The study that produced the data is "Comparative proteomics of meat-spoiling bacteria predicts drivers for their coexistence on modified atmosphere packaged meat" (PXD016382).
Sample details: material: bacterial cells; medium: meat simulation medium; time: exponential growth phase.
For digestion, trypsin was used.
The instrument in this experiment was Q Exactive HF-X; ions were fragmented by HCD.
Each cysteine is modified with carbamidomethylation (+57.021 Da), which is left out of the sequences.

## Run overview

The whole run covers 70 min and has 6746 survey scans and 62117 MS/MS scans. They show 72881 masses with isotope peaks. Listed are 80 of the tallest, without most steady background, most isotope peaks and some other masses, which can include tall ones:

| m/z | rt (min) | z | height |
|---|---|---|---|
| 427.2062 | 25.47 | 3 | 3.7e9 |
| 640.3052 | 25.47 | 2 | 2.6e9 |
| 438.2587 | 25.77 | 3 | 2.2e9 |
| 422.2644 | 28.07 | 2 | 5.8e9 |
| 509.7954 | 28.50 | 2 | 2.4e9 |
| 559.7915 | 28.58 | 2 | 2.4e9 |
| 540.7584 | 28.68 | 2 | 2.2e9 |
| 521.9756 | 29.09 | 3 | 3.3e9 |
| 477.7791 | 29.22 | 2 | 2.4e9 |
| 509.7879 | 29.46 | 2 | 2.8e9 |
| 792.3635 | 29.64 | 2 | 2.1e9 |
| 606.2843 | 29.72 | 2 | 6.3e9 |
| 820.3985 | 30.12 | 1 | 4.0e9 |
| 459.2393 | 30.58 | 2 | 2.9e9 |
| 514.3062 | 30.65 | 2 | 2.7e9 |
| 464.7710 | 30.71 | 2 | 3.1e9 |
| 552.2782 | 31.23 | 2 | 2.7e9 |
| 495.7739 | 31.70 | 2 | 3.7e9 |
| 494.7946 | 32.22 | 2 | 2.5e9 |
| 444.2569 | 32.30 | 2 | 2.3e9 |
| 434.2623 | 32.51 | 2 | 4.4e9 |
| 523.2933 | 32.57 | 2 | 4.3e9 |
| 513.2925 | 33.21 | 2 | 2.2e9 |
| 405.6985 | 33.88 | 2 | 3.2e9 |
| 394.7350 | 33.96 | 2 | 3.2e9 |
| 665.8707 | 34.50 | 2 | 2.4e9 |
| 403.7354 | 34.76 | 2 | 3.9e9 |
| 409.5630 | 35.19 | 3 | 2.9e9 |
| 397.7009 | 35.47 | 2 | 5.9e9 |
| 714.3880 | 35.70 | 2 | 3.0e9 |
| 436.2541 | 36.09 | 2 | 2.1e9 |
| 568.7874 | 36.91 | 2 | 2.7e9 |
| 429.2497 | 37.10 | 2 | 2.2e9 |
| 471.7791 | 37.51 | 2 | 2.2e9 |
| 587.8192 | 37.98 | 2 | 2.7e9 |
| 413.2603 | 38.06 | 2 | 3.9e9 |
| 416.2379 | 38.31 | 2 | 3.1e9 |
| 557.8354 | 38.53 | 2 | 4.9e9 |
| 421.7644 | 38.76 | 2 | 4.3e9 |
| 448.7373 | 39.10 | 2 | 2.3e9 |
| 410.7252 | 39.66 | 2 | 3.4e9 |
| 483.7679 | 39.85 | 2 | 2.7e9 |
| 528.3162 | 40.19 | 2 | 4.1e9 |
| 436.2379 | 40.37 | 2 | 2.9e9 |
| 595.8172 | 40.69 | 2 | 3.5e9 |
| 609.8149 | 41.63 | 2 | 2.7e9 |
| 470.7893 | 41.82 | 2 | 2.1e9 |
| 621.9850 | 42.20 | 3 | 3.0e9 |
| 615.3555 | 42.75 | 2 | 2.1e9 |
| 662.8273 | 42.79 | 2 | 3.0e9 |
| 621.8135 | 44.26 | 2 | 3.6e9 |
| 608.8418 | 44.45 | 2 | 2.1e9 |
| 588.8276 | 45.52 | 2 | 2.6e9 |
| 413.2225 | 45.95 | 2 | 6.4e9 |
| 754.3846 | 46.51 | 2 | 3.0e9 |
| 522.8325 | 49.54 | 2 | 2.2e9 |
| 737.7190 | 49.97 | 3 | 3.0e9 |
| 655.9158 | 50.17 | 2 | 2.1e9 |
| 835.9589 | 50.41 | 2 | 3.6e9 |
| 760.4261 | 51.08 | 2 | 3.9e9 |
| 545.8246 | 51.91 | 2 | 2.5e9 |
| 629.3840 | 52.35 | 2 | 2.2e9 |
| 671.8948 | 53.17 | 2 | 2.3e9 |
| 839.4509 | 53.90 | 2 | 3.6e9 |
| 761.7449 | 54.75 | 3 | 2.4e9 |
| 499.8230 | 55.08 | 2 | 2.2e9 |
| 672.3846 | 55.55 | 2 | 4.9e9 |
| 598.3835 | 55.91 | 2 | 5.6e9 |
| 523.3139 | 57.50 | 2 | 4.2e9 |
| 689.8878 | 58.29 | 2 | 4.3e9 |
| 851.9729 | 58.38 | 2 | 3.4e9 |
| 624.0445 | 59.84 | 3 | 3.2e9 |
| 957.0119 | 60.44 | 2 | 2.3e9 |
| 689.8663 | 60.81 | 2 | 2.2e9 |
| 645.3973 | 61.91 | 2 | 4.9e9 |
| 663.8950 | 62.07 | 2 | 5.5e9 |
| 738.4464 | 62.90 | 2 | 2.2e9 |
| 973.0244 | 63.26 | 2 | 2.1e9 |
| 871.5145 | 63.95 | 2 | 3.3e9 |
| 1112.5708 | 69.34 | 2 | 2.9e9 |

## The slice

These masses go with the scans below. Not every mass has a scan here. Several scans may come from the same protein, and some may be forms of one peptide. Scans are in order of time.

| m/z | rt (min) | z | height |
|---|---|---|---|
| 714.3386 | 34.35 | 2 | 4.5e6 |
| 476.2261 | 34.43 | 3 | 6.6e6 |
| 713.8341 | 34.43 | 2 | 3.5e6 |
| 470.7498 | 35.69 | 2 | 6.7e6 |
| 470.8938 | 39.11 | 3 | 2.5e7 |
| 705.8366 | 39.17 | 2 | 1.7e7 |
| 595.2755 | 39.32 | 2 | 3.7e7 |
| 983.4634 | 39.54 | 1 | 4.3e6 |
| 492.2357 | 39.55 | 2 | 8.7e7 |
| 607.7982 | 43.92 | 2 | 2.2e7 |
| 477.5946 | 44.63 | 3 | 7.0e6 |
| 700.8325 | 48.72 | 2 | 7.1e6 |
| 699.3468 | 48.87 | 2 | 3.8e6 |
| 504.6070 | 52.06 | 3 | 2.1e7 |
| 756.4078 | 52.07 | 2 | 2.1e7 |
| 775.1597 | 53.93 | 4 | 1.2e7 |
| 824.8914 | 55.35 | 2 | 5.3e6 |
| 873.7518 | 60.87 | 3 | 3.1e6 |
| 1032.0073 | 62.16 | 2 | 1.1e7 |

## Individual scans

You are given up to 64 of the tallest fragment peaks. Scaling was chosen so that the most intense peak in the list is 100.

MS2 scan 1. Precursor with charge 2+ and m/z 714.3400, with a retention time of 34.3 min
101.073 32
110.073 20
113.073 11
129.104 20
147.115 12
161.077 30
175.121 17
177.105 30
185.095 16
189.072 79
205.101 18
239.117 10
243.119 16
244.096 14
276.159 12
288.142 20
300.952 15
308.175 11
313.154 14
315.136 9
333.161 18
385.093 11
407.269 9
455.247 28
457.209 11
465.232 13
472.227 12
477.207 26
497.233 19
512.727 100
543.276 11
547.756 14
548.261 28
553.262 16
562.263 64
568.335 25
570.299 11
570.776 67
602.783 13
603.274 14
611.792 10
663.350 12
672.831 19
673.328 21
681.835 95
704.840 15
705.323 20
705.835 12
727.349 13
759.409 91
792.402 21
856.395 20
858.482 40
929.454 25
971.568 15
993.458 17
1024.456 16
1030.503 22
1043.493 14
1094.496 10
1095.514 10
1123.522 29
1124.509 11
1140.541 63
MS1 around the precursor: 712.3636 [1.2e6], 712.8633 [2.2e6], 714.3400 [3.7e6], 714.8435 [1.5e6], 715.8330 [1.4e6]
Putative peptide: GFQTHEEYLM[+15.9949]R via the M+1 peak
Estimated probability: 0.99
Identified fragments:
| m/z | ion |
|---|---|
| 681.835 | precursor-CH4SO++ |
| 101.073 | Imm-Q |
| 177.105 | a2 |
| 548.261 | y8++ isotope |
| 929.454 | y7-CH4SO |
| 1030.503 | y8-CH4SO |
| 792.402 | y6-CH4SO |
| 110.073 | Imm-H |
| 705.323 | precursor-NH3++ |
| 856.395 | y6 |
| 497.233 | y7++ |
| 205.101 | b2 |
| 333.161 | b3 |
| 993.458 | y7 |
| 175.121 | y1 |
| 553.262 | b5-H2O |
| 603.274 | y9-NH3++ |
| 547.756 | y8++ |
| 727.349 | y5 |
| 465.232 | y7-CH4SO++ |
| 602.783 | y9-H2O++ |
| 663.350 | y5-CH4SO |
| 611.792 | y9++ |
| 1094.496 | y8 |

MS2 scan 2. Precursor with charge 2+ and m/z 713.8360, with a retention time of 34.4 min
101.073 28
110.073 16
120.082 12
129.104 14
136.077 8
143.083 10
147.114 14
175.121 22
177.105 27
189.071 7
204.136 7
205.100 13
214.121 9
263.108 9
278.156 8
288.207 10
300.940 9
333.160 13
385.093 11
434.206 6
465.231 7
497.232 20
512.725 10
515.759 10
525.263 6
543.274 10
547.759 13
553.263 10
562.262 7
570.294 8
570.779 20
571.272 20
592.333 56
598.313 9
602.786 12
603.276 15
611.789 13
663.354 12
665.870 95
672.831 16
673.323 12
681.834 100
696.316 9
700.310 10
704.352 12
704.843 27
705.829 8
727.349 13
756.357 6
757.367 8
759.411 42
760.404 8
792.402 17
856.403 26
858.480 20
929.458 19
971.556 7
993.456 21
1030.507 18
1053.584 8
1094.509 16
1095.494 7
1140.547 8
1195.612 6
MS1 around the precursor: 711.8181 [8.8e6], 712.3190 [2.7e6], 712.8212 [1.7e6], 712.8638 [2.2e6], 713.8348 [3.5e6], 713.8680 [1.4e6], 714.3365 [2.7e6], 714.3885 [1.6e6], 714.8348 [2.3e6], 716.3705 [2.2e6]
Putative peptide: GFQTHEEYLM[+15.9949]R
Estimated probability: 0.98
Identified fragments:
| m/z | ion |
|---|---|
| 681.834 | precursor-CH4SO++ |
| 101.073 | Imm-Q |
| 704.843 | precursor-H2O++ |
| 177.105 | a2 |
| 856.403 | y6 |
| 175.121 | y1 |
| 993.456 | y7 |
| 497.232 | y7++ |
| 571.272 | b5 |
| 929.458 | y7-CH4SO |
| 1030.507 | y8-CH4SO |
| 792.402 | y6-CH4SO |
| 110.073 | Imm-H |
| 1094.509 | y8 |
| 603.276 | y9-NH3++ |
| 547.759 | y8++ |
| 205.100 | b2 |
| 727.349 | y5 |
| 611.789 | y9++ |
| 333.160 | b3 |
| 663.354 | y5-CH4SO |
| 602.786 | y9-H2O++ |
| 120.082 | Imm-F |
| 543.274 | a5 |
| 553.263 | b9++ |
| 700.310 | b6 |
| 515.759 | y8-CH4SO++ |
| 598.313 | y4 |
| 136.077 | Imm-Y |
| 465.231 | y7-CH4SO++ |
| 434.206 | b4 |

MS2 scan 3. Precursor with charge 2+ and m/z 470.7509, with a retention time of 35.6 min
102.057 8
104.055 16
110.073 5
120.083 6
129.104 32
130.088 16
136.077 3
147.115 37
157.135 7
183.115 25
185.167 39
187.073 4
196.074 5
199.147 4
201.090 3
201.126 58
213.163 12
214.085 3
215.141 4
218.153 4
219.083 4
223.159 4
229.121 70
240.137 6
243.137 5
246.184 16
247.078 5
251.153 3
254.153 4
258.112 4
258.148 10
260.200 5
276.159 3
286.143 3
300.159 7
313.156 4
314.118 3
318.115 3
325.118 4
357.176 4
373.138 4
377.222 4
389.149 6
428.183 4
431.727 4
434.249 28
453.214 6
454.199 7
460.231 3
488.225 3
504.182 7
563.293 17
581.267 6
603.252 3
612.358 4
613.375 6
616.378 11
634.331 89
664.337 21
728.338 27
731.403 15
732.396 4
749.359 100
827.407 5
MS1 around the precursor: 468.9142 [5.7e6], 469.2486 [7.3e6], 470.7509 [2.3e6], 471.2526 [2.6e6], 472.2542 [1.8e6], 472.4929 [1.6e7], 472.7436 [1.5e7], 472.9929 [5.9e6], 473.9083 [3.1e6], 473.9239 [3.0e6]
Putative peptide: IVFGM[+15.9949]TEK
Estimated probability: 0.99
Identified fragments:
| m/z | ion |
|---|---|
| 185.167 | a2 |
| 147.115 | y1 |
| 129.104 | y1-H2O |
| 728.338 | y6 |
| 664.337 | y6-CH4SO |
| 130.088 | y1-NH3 |
| 104.055 | Imm-M |
| 213.163 | b2 |
| 258.148 | y2-H2O |
| 102.057 | Imm-E |
| 120.083 | Imm-F |
| 581.267 | y5 |
| 827.407 | y7 |
| 276.159 | y2 |

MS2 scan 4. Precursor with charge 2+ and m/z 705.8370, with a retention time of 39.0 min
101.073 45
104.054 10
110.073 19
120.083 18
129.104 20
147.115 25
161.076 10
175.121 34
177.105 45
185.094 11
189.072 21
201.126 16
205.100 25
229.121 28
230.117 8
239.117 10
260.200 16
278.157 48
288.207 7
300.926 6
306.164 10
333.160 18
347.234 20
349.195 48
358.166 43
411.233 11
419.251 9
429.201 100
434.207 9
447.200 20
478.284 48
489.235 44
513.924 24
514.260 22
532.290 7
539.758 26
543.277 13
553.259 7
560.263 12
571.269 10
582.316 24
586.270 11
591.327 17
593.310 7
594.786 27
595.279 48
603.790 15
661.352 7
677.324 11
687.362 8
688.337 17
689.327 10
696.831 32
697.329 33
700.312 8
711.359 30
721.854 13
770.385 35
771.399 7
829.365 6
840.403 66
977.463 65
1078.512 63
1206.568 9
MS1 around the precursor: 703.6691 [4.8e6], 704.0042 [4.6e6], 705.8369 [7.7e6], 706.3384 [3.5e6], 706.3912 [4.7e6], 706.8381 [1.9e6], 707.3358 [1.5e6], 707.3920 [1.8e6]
Relative to scan 2, this peptide measures about 16.00 Da lighter. The peaks in common include scan 2's b2, b3, b4, b5, b6, b9++ and y1. Shifted by that mass, divided by the ion's charge: that scan's y4 to 582.316, y5 to 711.359, y6 to 840.403, y7 to 977.463, y7++ to 489.235.
Putative peptide: GFQTHEEYLMR
Estimated probability: 0.99
Identified fragments:
| m/z | ion |
|---|---|
| 840.403 | y6 |
| 977.463 | y7 |
| 1078.512 | y8 |
| 595.279 | y9-NH3++ |
| 101.073 | Imm-Q |
| 177.105 | a2 |
| 489.235 | y7++ |
| 175.121 | y1 |
| 697.329 | precursor-NH3++ |
| 696.831 | precursor-H2O++ |
| 711.359 | y5 |
| 594.786 | y9-H2O++ |
| 539.758 | y8++ |
| 205.100 | b2 |
| 582.316 | y4 |
| 110.073 | Imm-H |
| 333.160 | b3 |
| 120.083 | Imm-F |
| 603.790 | y9++ |
| 543.277 | a5 |
| 677.324 | y10++ |
| 571.269 | b5 |
| 104.054 | Imm-M |
| 306.164 | y2 |
| 239.117 | int TH |
| 419.251 | y3 |
| 434.207 | b4 |
| 1206.568 | y9 |
| 700.312 | b6 |
| 230.117 | int QT |
| 553.259 | b9++ |
| 829.365 | b7 |

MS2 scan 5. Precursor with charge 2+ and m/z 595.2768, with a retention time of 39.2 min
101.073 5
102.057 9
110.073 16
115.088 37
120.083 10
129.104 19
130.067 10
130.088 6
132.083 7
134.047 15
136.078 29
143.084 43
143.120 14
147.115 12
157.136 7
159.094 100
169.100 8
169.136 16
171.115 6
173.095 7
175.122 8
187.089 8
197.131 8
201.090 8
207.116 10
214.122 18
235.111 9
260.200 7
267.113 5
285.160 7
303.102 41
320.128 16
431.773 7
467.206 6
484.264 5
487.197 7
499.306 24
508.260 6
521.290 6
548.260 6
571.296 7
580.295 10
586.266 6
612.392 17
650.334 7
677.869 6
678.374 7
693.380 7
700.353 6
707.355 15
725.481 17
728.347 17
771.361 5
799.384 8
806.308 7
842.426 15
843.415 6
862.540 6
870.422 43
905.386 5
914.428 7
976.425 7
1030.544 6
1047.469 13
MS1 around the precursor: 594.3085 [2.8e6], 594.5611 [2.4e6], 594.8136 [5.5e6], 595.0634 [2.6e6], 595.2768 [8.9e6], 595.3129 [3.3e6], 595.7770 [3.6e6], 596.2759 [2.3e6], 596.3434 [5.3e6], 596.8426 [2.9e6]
Putative peptide: AAAAVHEGYWD
Estimated probability: 0.99
Identified fragments:
| m/z | ion |
|---|---|
| 159.094 | Imm-W |
| 143.084 | b2 |
| 870.422 | b9 |
| 115.088 | a2 |
| 136.078 | Imm-Y |
| 214.122 | b3 |
| 110.073 | Imm-H |
| 320.128 | y2 |
| 134.047 | y1 |
| 842.426 | a9 |
| 707.355 | b8 |
| 143.120 | int AV-CO |
| 1047.469 | y9 |
| 102.057 | Imm-E |
| 650.334 | b7 |
| 285.160 | b4 |
| 487.197 | int HEGY |
| 976.425 | y8 |
| 521.290 | b6 |
| 586.266 | precursor-H2O++ |
| 171.115 | int AV |
| 267.113 | int HE |
| 905.386 | y7 |

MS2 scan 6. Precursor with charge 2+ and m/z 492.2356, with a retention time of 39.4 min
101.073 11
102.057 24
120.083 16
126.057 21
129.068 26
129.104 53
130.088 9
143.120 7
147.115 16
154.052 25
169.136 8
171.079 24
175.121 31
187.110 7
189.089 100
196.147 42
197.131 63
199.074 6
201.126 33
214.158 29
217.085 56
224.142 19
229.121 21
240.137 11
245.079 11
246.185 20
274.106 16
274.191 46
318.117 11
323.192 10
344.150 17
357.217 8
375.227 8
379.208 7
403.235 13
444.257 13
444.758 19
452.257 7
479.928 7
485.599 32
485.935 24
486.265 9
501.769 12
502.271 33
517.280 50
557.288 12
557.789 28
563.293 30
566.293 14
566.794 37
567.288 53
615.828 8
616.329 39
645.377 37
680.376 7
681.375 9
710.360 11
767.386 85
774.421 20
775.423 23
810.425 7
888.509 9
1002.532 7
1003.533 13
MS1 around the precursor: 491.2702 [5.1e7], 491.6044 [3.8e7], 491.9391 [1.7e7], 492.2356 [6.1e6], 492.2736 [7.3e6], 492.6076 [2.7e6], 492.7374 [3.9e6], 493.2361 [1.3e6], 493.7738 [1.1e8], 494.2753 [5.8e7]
Putative peptide: SEGFGMEVK
Estimated probability: 0.99
Identified fragments:
| m/z | ion |
|---|---|
| 189.089 | a2 |
| 767.386 | y7 |
| 217.085 | b2 |
| 129.104 | y1-H2O |
| 563.293 | y5 |
| 102.057 | Imm-E |
| 246.185 | y2 |
| 147.115 | y1 |
| 120.083 | Imm-F |
| 274.106 | b3 |
| 710.360 | y6 |
| 318.117 | int GME |
| 130.088 | y1-NH3 |
| 375.227 | y3 |
| 357.217 | y3-H2O |
| 199.074 | b2-H2O |
Probable co-eluting peptide: QIVEDLEKNEVR, charge 3, m/z 491.27; its peaks: y1 175.121, y2 274.191, y3 403.235, y4 517.280, y5 645.377, y6 774.421, y8 1002.532

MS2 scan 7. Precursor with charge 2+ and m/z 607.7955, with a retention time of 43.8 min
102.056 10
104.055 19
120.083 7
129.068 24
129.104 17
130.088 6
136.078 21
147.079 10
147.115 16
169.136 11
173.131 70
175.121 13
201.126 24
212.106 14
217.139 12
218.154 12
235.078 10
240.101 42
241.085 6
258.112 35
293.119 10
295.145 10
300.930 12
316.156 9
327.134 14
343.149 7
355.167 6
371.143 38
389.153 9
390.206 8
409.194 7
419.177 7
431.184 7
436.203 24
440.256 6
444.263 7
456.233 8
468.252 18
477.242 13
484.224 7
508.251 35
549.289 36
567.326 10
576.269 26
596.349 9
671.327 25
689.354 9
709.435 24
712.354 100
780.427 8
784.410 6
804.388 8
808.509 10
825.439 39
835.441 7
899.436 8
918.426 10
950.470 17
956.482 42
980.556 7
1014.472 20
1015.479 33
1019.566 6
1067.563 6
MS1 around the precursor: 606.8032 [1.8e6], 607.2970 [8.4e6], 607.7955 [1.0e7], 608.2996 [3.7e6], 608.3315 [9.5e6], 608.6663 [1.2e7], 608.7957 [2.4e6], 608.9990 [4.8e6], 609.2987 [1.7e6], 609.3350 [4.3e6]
Putative peptide: SLDDLYVM[+15.9949]SR
Estimated probability: 0.90
Also possible: EQMIYICTR via the M+1 peak (confidence 0.05)
Identified fragments (first sequence):
| m/z | ion |
|---|---|
| 173.131 | a2 |
| 671.327 | y5 |
| 201.126 | b2 |
| 136.078 | Imm-Y |
| 1014.472 | y8 |
| 104.055 | Imm-M |
| 950.470 | y8-CH4SO |
| 175.121 | y1 |
| 316.156 | b3 |
| 899.436 | y7 |
| 444.263 | y4-CH4SO |
| 431.184 | b4 |
| 409.194 | y3 |
| 835.441 | y7-CH4SO |
| 784.410 | y6 |
Probable co-eluting peptide: KIPEAGIVPNDLGEGDAK, charge 3, m/z 608.33; its peaks: y1 147.115, y2 218.154, y4 390.206, y6 576.269, b6 596.349, y7 689.354, b7 709.435, y8 804.388, b8 808.509, y9 918.426, y10 1015.479

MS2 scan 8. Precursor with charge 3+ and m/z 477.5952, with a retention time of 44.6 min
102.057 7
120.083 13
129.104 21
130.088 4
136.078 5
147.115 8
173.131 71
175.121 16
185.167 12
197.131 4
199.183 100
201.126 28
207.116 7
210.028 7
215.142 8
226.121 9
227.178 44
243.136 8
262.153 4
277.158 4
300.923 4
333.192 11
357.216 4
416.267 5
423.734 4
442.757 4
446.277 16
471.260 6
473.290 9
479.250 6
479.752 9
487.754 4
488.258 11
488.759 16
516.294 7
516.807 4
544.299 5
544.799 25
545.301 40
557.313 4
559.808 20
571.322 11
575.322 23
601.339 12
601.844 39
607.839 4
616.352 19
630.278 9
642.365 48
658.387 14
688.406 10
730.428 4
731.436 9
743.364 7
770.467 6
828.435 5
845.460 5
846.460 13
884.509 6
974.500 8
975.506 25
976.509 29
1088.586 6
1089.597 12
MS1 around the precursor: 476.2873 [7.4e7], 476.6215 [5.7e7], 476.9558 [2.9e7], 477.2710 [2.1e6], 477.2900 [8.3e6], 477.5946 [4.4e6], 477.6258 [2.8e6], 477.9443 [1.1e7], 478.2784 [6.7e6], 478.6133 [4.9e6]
Putative peptide: LNDIENKEAKEK
Estimated probability: 0.35
Identified fragments:
| m/z | ion |
|---|---|
| 976.509 | y8 isotope |
| 544.799 | y9++ |
| 975.506 | y8 |
| 846.460 | y7 |
| 488.258 | y8++ |
| 479.752 | y8-NH3++ |
| 147.115 | y1 |
| 1088.586 | y9 |
| 479.250 | y8-H2O++ |
| 423.734 | y7++ |
| 130.088 | y1-NH3 |

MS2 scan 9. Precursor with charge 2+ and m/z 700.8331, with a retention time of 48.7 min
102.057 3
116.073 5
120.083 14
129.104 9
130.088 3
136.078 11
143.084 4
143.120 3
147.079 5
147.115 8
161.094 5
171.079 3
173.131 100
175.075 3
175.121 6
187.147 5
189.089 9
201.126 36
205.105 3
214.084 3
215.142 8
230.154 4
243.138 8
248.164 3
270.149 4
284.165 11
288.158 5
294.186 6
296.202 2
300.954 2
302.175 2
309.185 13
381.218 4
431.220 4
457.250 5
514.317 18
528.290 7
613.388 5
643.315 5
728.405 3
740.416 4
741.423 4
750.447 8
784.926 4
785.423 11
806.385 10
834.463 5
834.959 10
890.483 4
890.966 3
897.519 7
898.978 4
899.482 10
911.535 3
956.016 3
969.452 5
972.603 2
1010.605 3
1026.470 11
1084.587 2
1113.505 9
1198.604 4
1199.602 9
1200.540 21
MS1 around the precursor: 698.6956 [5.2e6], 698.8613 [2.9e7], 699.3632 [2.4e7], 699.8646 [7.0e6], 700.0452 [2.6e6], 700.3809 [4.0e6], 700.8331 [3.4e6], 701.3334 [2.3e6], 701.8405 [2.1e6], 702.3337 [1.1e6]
Putative peptide: SLSSGYYDAYFK
Estimated probability: 0.99
Identified fragments:
| m/z | ion |
|---|---|
| 173.131 | a2 |
| 201.126 | b2 |
| 1200.540 | y10 |
| 120.083 | Imm-F |
| 1026.470 | y8 |
| 136.078 | Imm-Y |
| 806.385 | y6 |
| 1113.505 | y9 |
| 129.104 | y1-H2O |
| 147.115 | y1 |
| 528.290 | y4 |
| 294.186 | y2 |
| 457.250 | y3 |
| 643.315 | y5 |
| 969.452 | y7 |
| 288.158 | b3 |
| 147.079 | int SS-CO |
| 270.149 | b3-H2O |
| 175.075 | int SS |
| 130.088 | y1-NH3 |

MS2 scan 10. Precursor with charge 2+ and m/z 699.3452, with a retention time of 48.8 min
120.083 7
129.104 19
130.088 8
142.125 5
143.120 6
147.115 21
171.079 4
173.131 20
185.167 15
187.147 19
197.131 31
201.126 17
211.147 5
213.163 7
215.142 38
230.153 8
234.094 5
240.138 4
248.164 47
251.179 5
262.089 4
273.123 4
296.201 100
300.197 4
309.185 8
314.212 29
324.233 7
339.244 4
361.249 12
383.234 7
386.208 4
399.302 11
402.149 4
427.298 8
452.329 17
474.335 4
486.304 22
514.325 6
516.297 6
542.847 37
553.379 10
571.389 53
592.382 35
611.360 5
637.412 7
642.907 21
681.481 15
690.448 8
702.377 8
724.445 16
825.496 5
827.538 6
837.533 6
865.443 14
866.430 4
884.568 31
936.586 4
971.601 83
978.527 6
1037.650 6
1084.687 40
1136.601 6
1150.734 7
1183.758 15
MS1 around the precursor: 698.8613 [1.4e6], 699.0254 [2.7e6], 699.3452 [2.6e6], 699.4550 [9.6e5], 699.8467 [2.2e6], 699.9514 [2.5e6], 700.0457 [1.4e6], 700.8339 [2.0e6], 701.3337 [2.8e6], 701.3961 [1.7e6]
Putative peptide: CTGTIYWGNIGR
Estimated probability: 0.75
Identified fragments:
| m/z | ion |
|---|---|
| 865.443 | y7 |
| 702.377 | y6 |
| 516.297 | y5 |
| 1136.601 | y10 |
| 978.527 | y8 |
| 234.094 | a2 |
| 262.089 | b2 |
| 402.149 | b4-H2O |

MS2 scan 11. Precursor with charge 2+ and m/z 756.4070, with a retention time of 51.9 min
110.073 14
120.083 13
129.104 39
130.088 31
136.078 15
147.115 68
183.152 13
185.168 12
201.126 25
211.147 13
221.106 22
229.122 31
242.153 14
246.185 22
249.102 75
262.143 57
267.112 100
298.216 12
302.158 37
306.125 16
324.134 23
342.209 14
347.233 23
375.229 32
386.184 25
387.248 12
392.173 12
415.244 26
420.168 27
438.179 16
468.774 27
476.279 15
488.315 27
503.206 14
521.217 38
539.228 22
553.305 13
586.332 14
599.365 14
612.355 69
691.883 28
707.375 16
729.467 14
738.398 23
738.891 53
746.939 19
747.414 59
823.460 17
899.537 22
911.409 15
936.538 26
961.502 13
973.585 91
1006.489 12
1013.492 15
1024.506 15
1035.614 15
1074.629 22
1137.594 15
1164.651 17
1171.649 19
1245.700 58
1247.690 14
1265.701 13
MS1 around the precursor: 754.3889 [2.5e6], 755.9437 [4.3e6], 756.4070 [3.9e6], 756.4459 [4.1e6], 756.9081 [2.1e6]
Putative peptide: EHGNTPFGALLIDK
Estimated probability: 0.99
Identified fragments:
| m/z | ion |
|---|---|
| 267.112 | b2 |
| 973.585 | y9 |
| 249.102 | b2-H2O |
| 147.115 | y1 |
| 1245.700 | y12 |
| 262.143 | y2 |
| 129.104 | y1-H2O |
| 521.217 | b5-H2O |
| 375.229 | y3 |
| 229.122 | int ID |
| 130.088 | y1-NH3 |
| 691.883 | y13++ |
| 420.168 | b4-H2O |
| 488.315 | y4 |
| 201.126 | int ID-CO |
| 324.134 | b3 |
| 1074.629 | y10 |
| 539.228 | b5 |
| 1171.649 | y11-NH3 |
| 438.179 | b4 |
| 306.125 | b3-H2O |
| 1137.594 | b11 |
| 911.409 | b9 |
| 1024.506 | b10 |
| 110.073 | Imm-H |
| 729.467 | y7 |
| 599.365 | int PFGALL |
| 586.332 | y11-NH3++ |
| 342.209 | int LID |
| 242.153 | int GAL |
| 120.083 | Imm-F |
| 1006.489 | b10-H2O |
| 298.216 | int ALL |
Probable co-eluting peptide: RNDLIPNLVETVK, charge 2, m/z 755.95; its peaks: y2 246.185, y3 347.233, b3 386.184, y4 476.279, b5 612.355, y8 899.537, b8 936.538, b9 1035.614, b10 1164.651, b11 1265.701

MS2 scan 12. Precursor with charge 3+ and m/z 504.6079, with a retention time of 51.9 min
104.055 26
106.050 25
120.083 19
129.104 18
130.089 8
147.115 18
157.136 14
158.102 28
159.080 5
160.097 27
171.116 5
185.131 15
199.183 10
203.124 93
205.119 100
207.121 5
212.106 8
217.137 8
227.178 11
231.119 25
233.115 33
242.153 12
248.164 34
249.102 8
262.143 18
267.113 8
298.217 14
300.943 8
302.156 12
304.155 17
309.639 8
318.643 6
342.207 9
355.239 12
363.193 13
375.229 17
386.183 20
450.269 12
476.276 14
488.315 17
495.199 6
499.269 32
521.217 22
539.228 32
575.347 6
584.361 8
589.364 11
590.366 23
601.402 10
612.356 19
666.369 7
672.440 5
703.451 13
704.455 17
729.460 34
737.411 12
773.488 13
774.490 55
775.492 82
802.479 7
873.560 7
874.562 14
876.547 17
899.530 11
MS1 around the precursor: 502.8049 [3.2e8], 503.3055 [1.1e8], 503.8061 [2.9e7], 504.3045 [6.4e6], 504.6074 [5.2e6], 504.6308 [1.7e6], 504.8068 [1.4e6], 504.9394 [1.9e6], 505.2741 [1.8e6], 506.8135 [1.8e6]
Same neutral mass as scan 11, in a different charge state and at about the same time. Shared peaks include scan 11's b2, b5, y1, y2, y3, y4 and y7.
Putative peptide: EHGNTPFGALLIDK
Estimated probability: 0.99
Identified fragments:
| m/z | ion |
|---|---|
| 729.460 | y7 |
| 539.228 | b5 |
| 521.217 | b5-H2O |
| 120.083 | Imm-F |
| 147.115 | y1 |
| 262.143 | y2 |
| 129.104 | y1-H2O |
| 375.229 | y3 |
| 488.315 | y4 |
| 601.402 | y5 |
| 309.639 | b6-H2O++ |
| 249.102 | b2-H2O |
| 130.089 | y1-NH3 |
| 267.113 | b2 |
| 318.643 | b6++ |
| 672.440 | y6 |
Probable co-eluting peptide: RNDLIPNLVETVK, charge 3, m/z 504.30; its peaks: b3 386.183, y4 476.276, b4 499.269, y5 575.347, b5 612.356, y7 802.479, y8 899.530

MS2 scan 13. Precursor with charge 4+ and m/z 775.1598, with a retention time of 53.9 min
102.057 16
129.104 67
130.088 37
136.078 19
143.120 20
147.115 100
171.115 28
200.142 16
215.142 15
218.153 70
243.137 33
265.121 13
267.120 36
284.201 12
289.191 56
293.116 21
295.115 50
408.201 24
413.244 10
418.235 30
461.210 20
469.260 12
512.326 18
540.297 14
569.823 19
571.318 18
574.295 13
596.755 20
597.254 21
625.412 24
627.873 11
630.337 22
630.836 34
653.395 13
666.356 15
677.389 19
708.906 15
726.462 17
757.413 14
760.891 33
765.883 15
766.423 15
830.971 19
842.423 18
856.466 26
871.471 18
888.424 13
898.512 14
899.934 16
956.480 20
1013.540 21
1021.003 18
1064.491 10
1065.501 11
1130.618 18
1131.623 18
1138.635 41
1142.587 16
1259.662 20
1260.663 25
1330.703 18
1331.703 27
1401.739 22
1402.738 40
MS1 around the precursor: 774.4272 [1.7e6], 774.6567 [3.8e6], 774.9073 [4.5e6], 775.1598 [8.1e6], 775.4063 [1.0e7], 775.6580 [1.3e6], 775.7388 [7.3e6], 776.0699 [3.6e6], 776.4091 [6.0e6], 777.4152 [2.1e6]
Putative peptide: RLLELTGDDEQNPTFDLPSSTILAHGQK via the M+2 peak
Estimated probability: 0.85
Identified fragments:
| m/z | ion |
|---|---|
| 147.115 | y1 |
| 129.104 | y1-H2O |
| 1138.635 | y11 |
| 130.088 | y1-NH3 |
| 856.466 | y16++ |
| 625.412 | b5 |
| 1013.540 | b9 |
| 461.210 | int PTFD |
| 569.823 | y11++ |
| 512.326 | b4 |
| 571.318 | y16+++ |
| 726.462 | b6 |
| 102.057 | Imm-E |
| 1142.587 | b10 |
| 898.512 | b8 |
| 540.297 | y5 |
| 757.413 | y14++ |
| 574.295 | int PTFDL |
| 469.260 | y4 |

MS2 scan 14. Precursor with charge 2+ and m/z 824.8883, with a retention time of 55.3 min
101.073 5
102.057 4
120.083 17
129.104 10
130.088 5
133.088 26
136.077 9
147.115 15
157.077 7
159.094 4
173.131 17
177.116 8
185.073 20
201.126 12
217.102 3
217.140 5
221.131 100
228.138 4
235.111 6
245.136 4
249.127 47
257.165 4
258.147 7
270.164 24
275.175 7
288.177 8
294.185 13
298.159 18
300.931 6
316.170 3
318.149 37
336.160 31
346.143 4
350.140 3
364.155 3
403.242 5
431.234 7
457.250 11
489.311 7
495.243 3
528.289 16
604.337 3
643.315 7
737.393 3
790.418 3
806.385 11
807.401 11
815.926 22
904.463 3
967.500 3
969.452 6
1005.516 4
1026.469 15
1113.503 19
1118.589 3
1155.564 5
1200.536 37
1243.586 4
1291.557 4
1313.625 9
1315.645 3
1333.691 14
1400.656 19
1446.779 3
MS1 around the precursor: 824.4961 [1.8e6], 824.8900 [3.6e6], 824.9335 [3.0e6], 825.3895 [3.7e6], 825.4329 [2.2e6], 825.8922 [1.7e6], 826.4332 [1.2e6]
Against scan 9, the neutral mass is about 248.11 Da heavier. Recurring here: scan 9's y3, y4, y5, y6, y7, y8, y9 and y10.
Putative peptide: TFSLSSGYYDAYFK
Estimated probability: 0.99
Identified fragments:
| m/z | ion |
|---|---|
| 221.131 | a2 |
| 249.127 | b2 |
| 318.149 | b3-H2O |
| 1200.536 | y10 |
| 336.160 | b3 |
| 1113.503 | y9 |
| 1400.656 | y12 |
| 120.083 | Imm-F |
| 173.131 | int SL-CO |
| 528.289 | y4 |
| 147.115 | y1 |
| 1026.469 | y8 |
| 294.185 | y2 |
| 201.126 | int SL |
| 806.385 | y6 |
| 457.250 | y3 |
| 129.104 | y1-H2O |
| 136.077 | Imm-Y |
| 1313.625 | y11 |
| 643.315 | y5 |
| 431.234 | b4-H2O |
| 235.111 | int FS |
| 969.452 | y7 |
| 130.088 | y1-NH3 |
| 350.140 | int YDA |
| 217.102 | int FS-H2O |

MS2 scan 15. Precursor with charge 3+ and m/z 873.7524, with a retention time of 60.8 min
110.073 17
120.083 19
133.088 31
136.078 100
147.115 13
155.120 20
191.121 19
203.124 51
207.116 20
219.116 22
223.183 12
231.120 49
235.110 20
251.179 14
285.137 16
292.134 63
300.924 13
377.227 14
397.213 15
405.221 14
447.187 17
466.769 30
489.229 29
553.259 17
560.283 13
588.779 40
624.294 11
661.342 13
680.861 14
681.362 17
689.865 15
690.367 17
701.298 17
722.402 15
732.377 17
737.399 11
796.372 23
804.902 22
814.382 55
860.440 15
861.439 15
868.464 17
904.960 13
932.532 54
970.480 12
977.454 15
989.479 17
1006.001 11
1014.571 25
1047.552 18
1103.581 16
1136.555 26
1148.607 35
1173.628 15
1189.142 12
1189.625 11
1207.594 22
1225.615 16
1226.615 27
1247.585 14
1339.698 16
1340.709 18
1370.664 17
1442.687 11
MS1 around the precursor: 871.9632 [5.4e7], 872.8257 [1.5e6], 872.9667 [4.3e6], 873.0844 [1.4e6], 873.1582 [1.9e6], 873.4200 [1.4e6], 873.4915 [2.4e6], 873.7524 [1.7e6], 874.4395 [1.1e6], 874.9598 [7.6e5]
Putative peptide: HFDEATIYQAAYAFEQATEFHK via the M+2 peak
Estimated probability: 0.99
Identified fragments:
| m/z | ion |
|---|---|
| 136.078 | Imm-Y |
| 814.382 | b7 |
| 588.779 | b10++ |
| 489.229 | b8++ |
| 1136.555 | y9 |
| 796.372 | b7-H2O |
| 1207.594 | y10 |
| 120.083 | Imm-F |
| 553.259 | b9++ |
| 701.298 | b6 |
| 1370.664 | y11 |
| 110.073 | Imm-H |
| 989.479 | y8 |
| 732.377 | y6 |
| 285.137 | b2 |
| 861.439 | y7 isotope |
| 860.440 | y7 |
| 977.454 | b8 |
| 405.221 | int IYQ |
| 1247.585 | b11 |
| 661.342 | y5 |
| 147.115 | y1 |
| 560.283 | y4 |
| 624.294 | b11++ |

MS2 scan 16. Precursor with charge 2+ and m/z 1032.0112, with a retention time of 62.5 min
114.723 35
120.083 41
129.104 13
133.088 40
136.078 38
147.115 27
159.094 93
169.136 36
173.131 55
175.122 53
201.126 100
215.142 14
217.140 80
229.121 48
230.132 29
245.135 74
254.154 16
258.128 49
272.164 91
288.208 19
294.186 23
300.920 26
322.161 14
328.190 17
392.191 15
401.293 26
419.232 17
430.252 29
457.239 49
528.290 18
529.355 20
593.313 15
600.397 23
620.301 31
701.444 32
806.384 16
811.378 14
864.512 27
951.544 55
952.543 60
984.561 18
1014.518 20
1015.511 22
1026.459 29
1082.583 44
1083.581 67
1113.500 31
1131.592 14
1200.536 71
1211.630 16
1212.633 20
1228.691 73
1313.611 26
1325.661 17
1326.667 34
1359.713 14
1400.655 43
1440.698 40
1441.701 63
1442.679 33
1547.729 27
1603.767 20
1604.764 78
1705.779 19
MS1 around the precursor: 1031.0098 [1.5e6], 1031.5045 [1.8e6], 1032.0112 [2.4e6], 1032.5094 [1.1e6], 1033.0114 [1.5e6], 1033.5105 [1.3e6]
Relative to scan 14, this peptide measures about 414.25 Da heavier. Recurring here: that scan's y2, y4, y6, y8, y9, y10, y11 and y12.
Putative peptide: IMLGTFSLSSGYYDAYFK
Estimated probability: 0.99
Identified fragments:
| m/z | ion |
|---|---|
| 217.140 | a2 |
| 245.135 | b2 |
| 1200.536 | y10 |
| 1400.655 | y12 |
| 120.083 | Imm-F |
| 136.078 | Imm-Y |
| 1113.500 | y9 |
| 1026.459 | y8 |
| 1547.729 | y13 |
| 147.115 | y1 |
| 1313.611 | y11 |
| 294.186 | y2 |
| 1705.779 | y15 |
| 528.290 | y4 |
| 419.232 | int LGTF |
| 806.384 | y6 |
| 129.104 | y1-H2O |
Probable co-eluting peptide: TVAWYDNEMSYTAQLIR, charge 2, m/z 1031.00; its peaks: y1 175.122, b2 201.126, b3 272.164, y2 288.208, y3 401.293, y4 529.355, y6 701.444, y8 951.544, y9 1082.583, y10 1211.630, y11 1325.661, y12 1440.698, y13 1603.767

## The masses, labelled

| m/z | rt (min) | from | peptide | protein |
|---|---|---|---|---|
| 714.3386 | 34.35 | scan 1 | GFQTHEEYLM[+15.9949]R via the M+1 peak | Nucleoside deaminase (A0A7Z8G528) |
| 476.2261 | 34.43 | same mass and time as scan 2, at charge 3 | GFQTHEEYLM[+15.9949]R | Nucleoside deaminase (A0A7Z8G528) |
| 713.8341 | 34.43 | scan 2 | GFQTHEEYLM[+15.9949]R | Nucleoside deaminase (A0A7Z8G528) |
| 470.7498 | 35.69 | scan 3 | IVFGM[+15.9949]TEK | Nucleoside deaminase (A0A7Z8G528) |
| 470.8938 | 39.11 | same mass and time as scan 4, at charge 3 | GFQTHEEYLMR | Nucleoside deaminase (A0A7Z8G528) |
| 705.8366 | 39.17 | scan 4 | GFQTHEEYLMR | Nucleoside deaminase (A0A7Z8G528) |
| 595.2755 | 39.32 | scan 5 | AAAAVHEGYWD | Nucleoside deaminase (A0A7Z8G528) |
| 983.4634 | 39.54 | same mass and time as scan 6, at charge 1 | SEGFGMEVK | gatA |
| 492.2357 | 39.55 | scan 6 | SEGFGMEVK | gatA |
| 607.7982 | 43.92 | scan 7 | SLDDLYVM[+15.9949]SR | gatA |
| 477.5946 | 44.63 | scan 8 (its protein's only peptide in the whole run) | LNDIENKEAKEK (only a guess) | RDD family protein (A0AAW8R961), if the peptide is right (rests on one peptide) |
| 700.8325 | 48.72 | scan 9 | SLSSGYYDAYFK | gatA |
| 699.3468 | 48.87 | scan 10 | CTGTIYWGNIGR (uncertain) | Nucleoside deaminase (A0A7Z8G528), if the peptide is right |
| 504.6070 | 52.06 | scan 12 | EHGNTPFGALLIDK | Nucleoside deaminase (A0A7Z8G528) |
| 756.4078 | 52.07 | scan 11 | EHGNTPFGALLIDK | Nucleoside deaminase (A0A7Z8G528) |
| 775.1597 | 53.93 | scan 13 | RLLELTGDDEQNPTFDLPSSTILAHGQK via the M+2 peak | Nucleoside deaminase (A0A7Z8G528) |
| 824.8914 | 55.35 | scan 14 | TFSLSSGYYDAYFK | gatA |
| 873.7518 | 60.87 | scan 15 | HFDEATIYQAAYAFEQATEFHK via the M+2 peak | gatA |
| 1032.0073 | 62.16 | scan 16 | IMLGTFSLSSGYYDAYFK | gatA |

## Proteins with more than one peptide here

- Scans 1, 2, 3, 4, 5, 11, 12 and 13: 5 peptides of Nucleoside deaminase (CKN69_08610, A0A7Z8G528). These scans cover residues 2-12, 22-35, 101-136 and 150-160 of its 160 residues. Scan 10 may belong here too.
- Scans 6, 7, 9, 14, 15 and 16: 6 peptides of Glutamyl-tRNA(Gln) amidotransferase subunit A (gatA, A0A5F0MIG2). These scans cover residues 336-354, 357-374 and 457-478 of its 483 residues.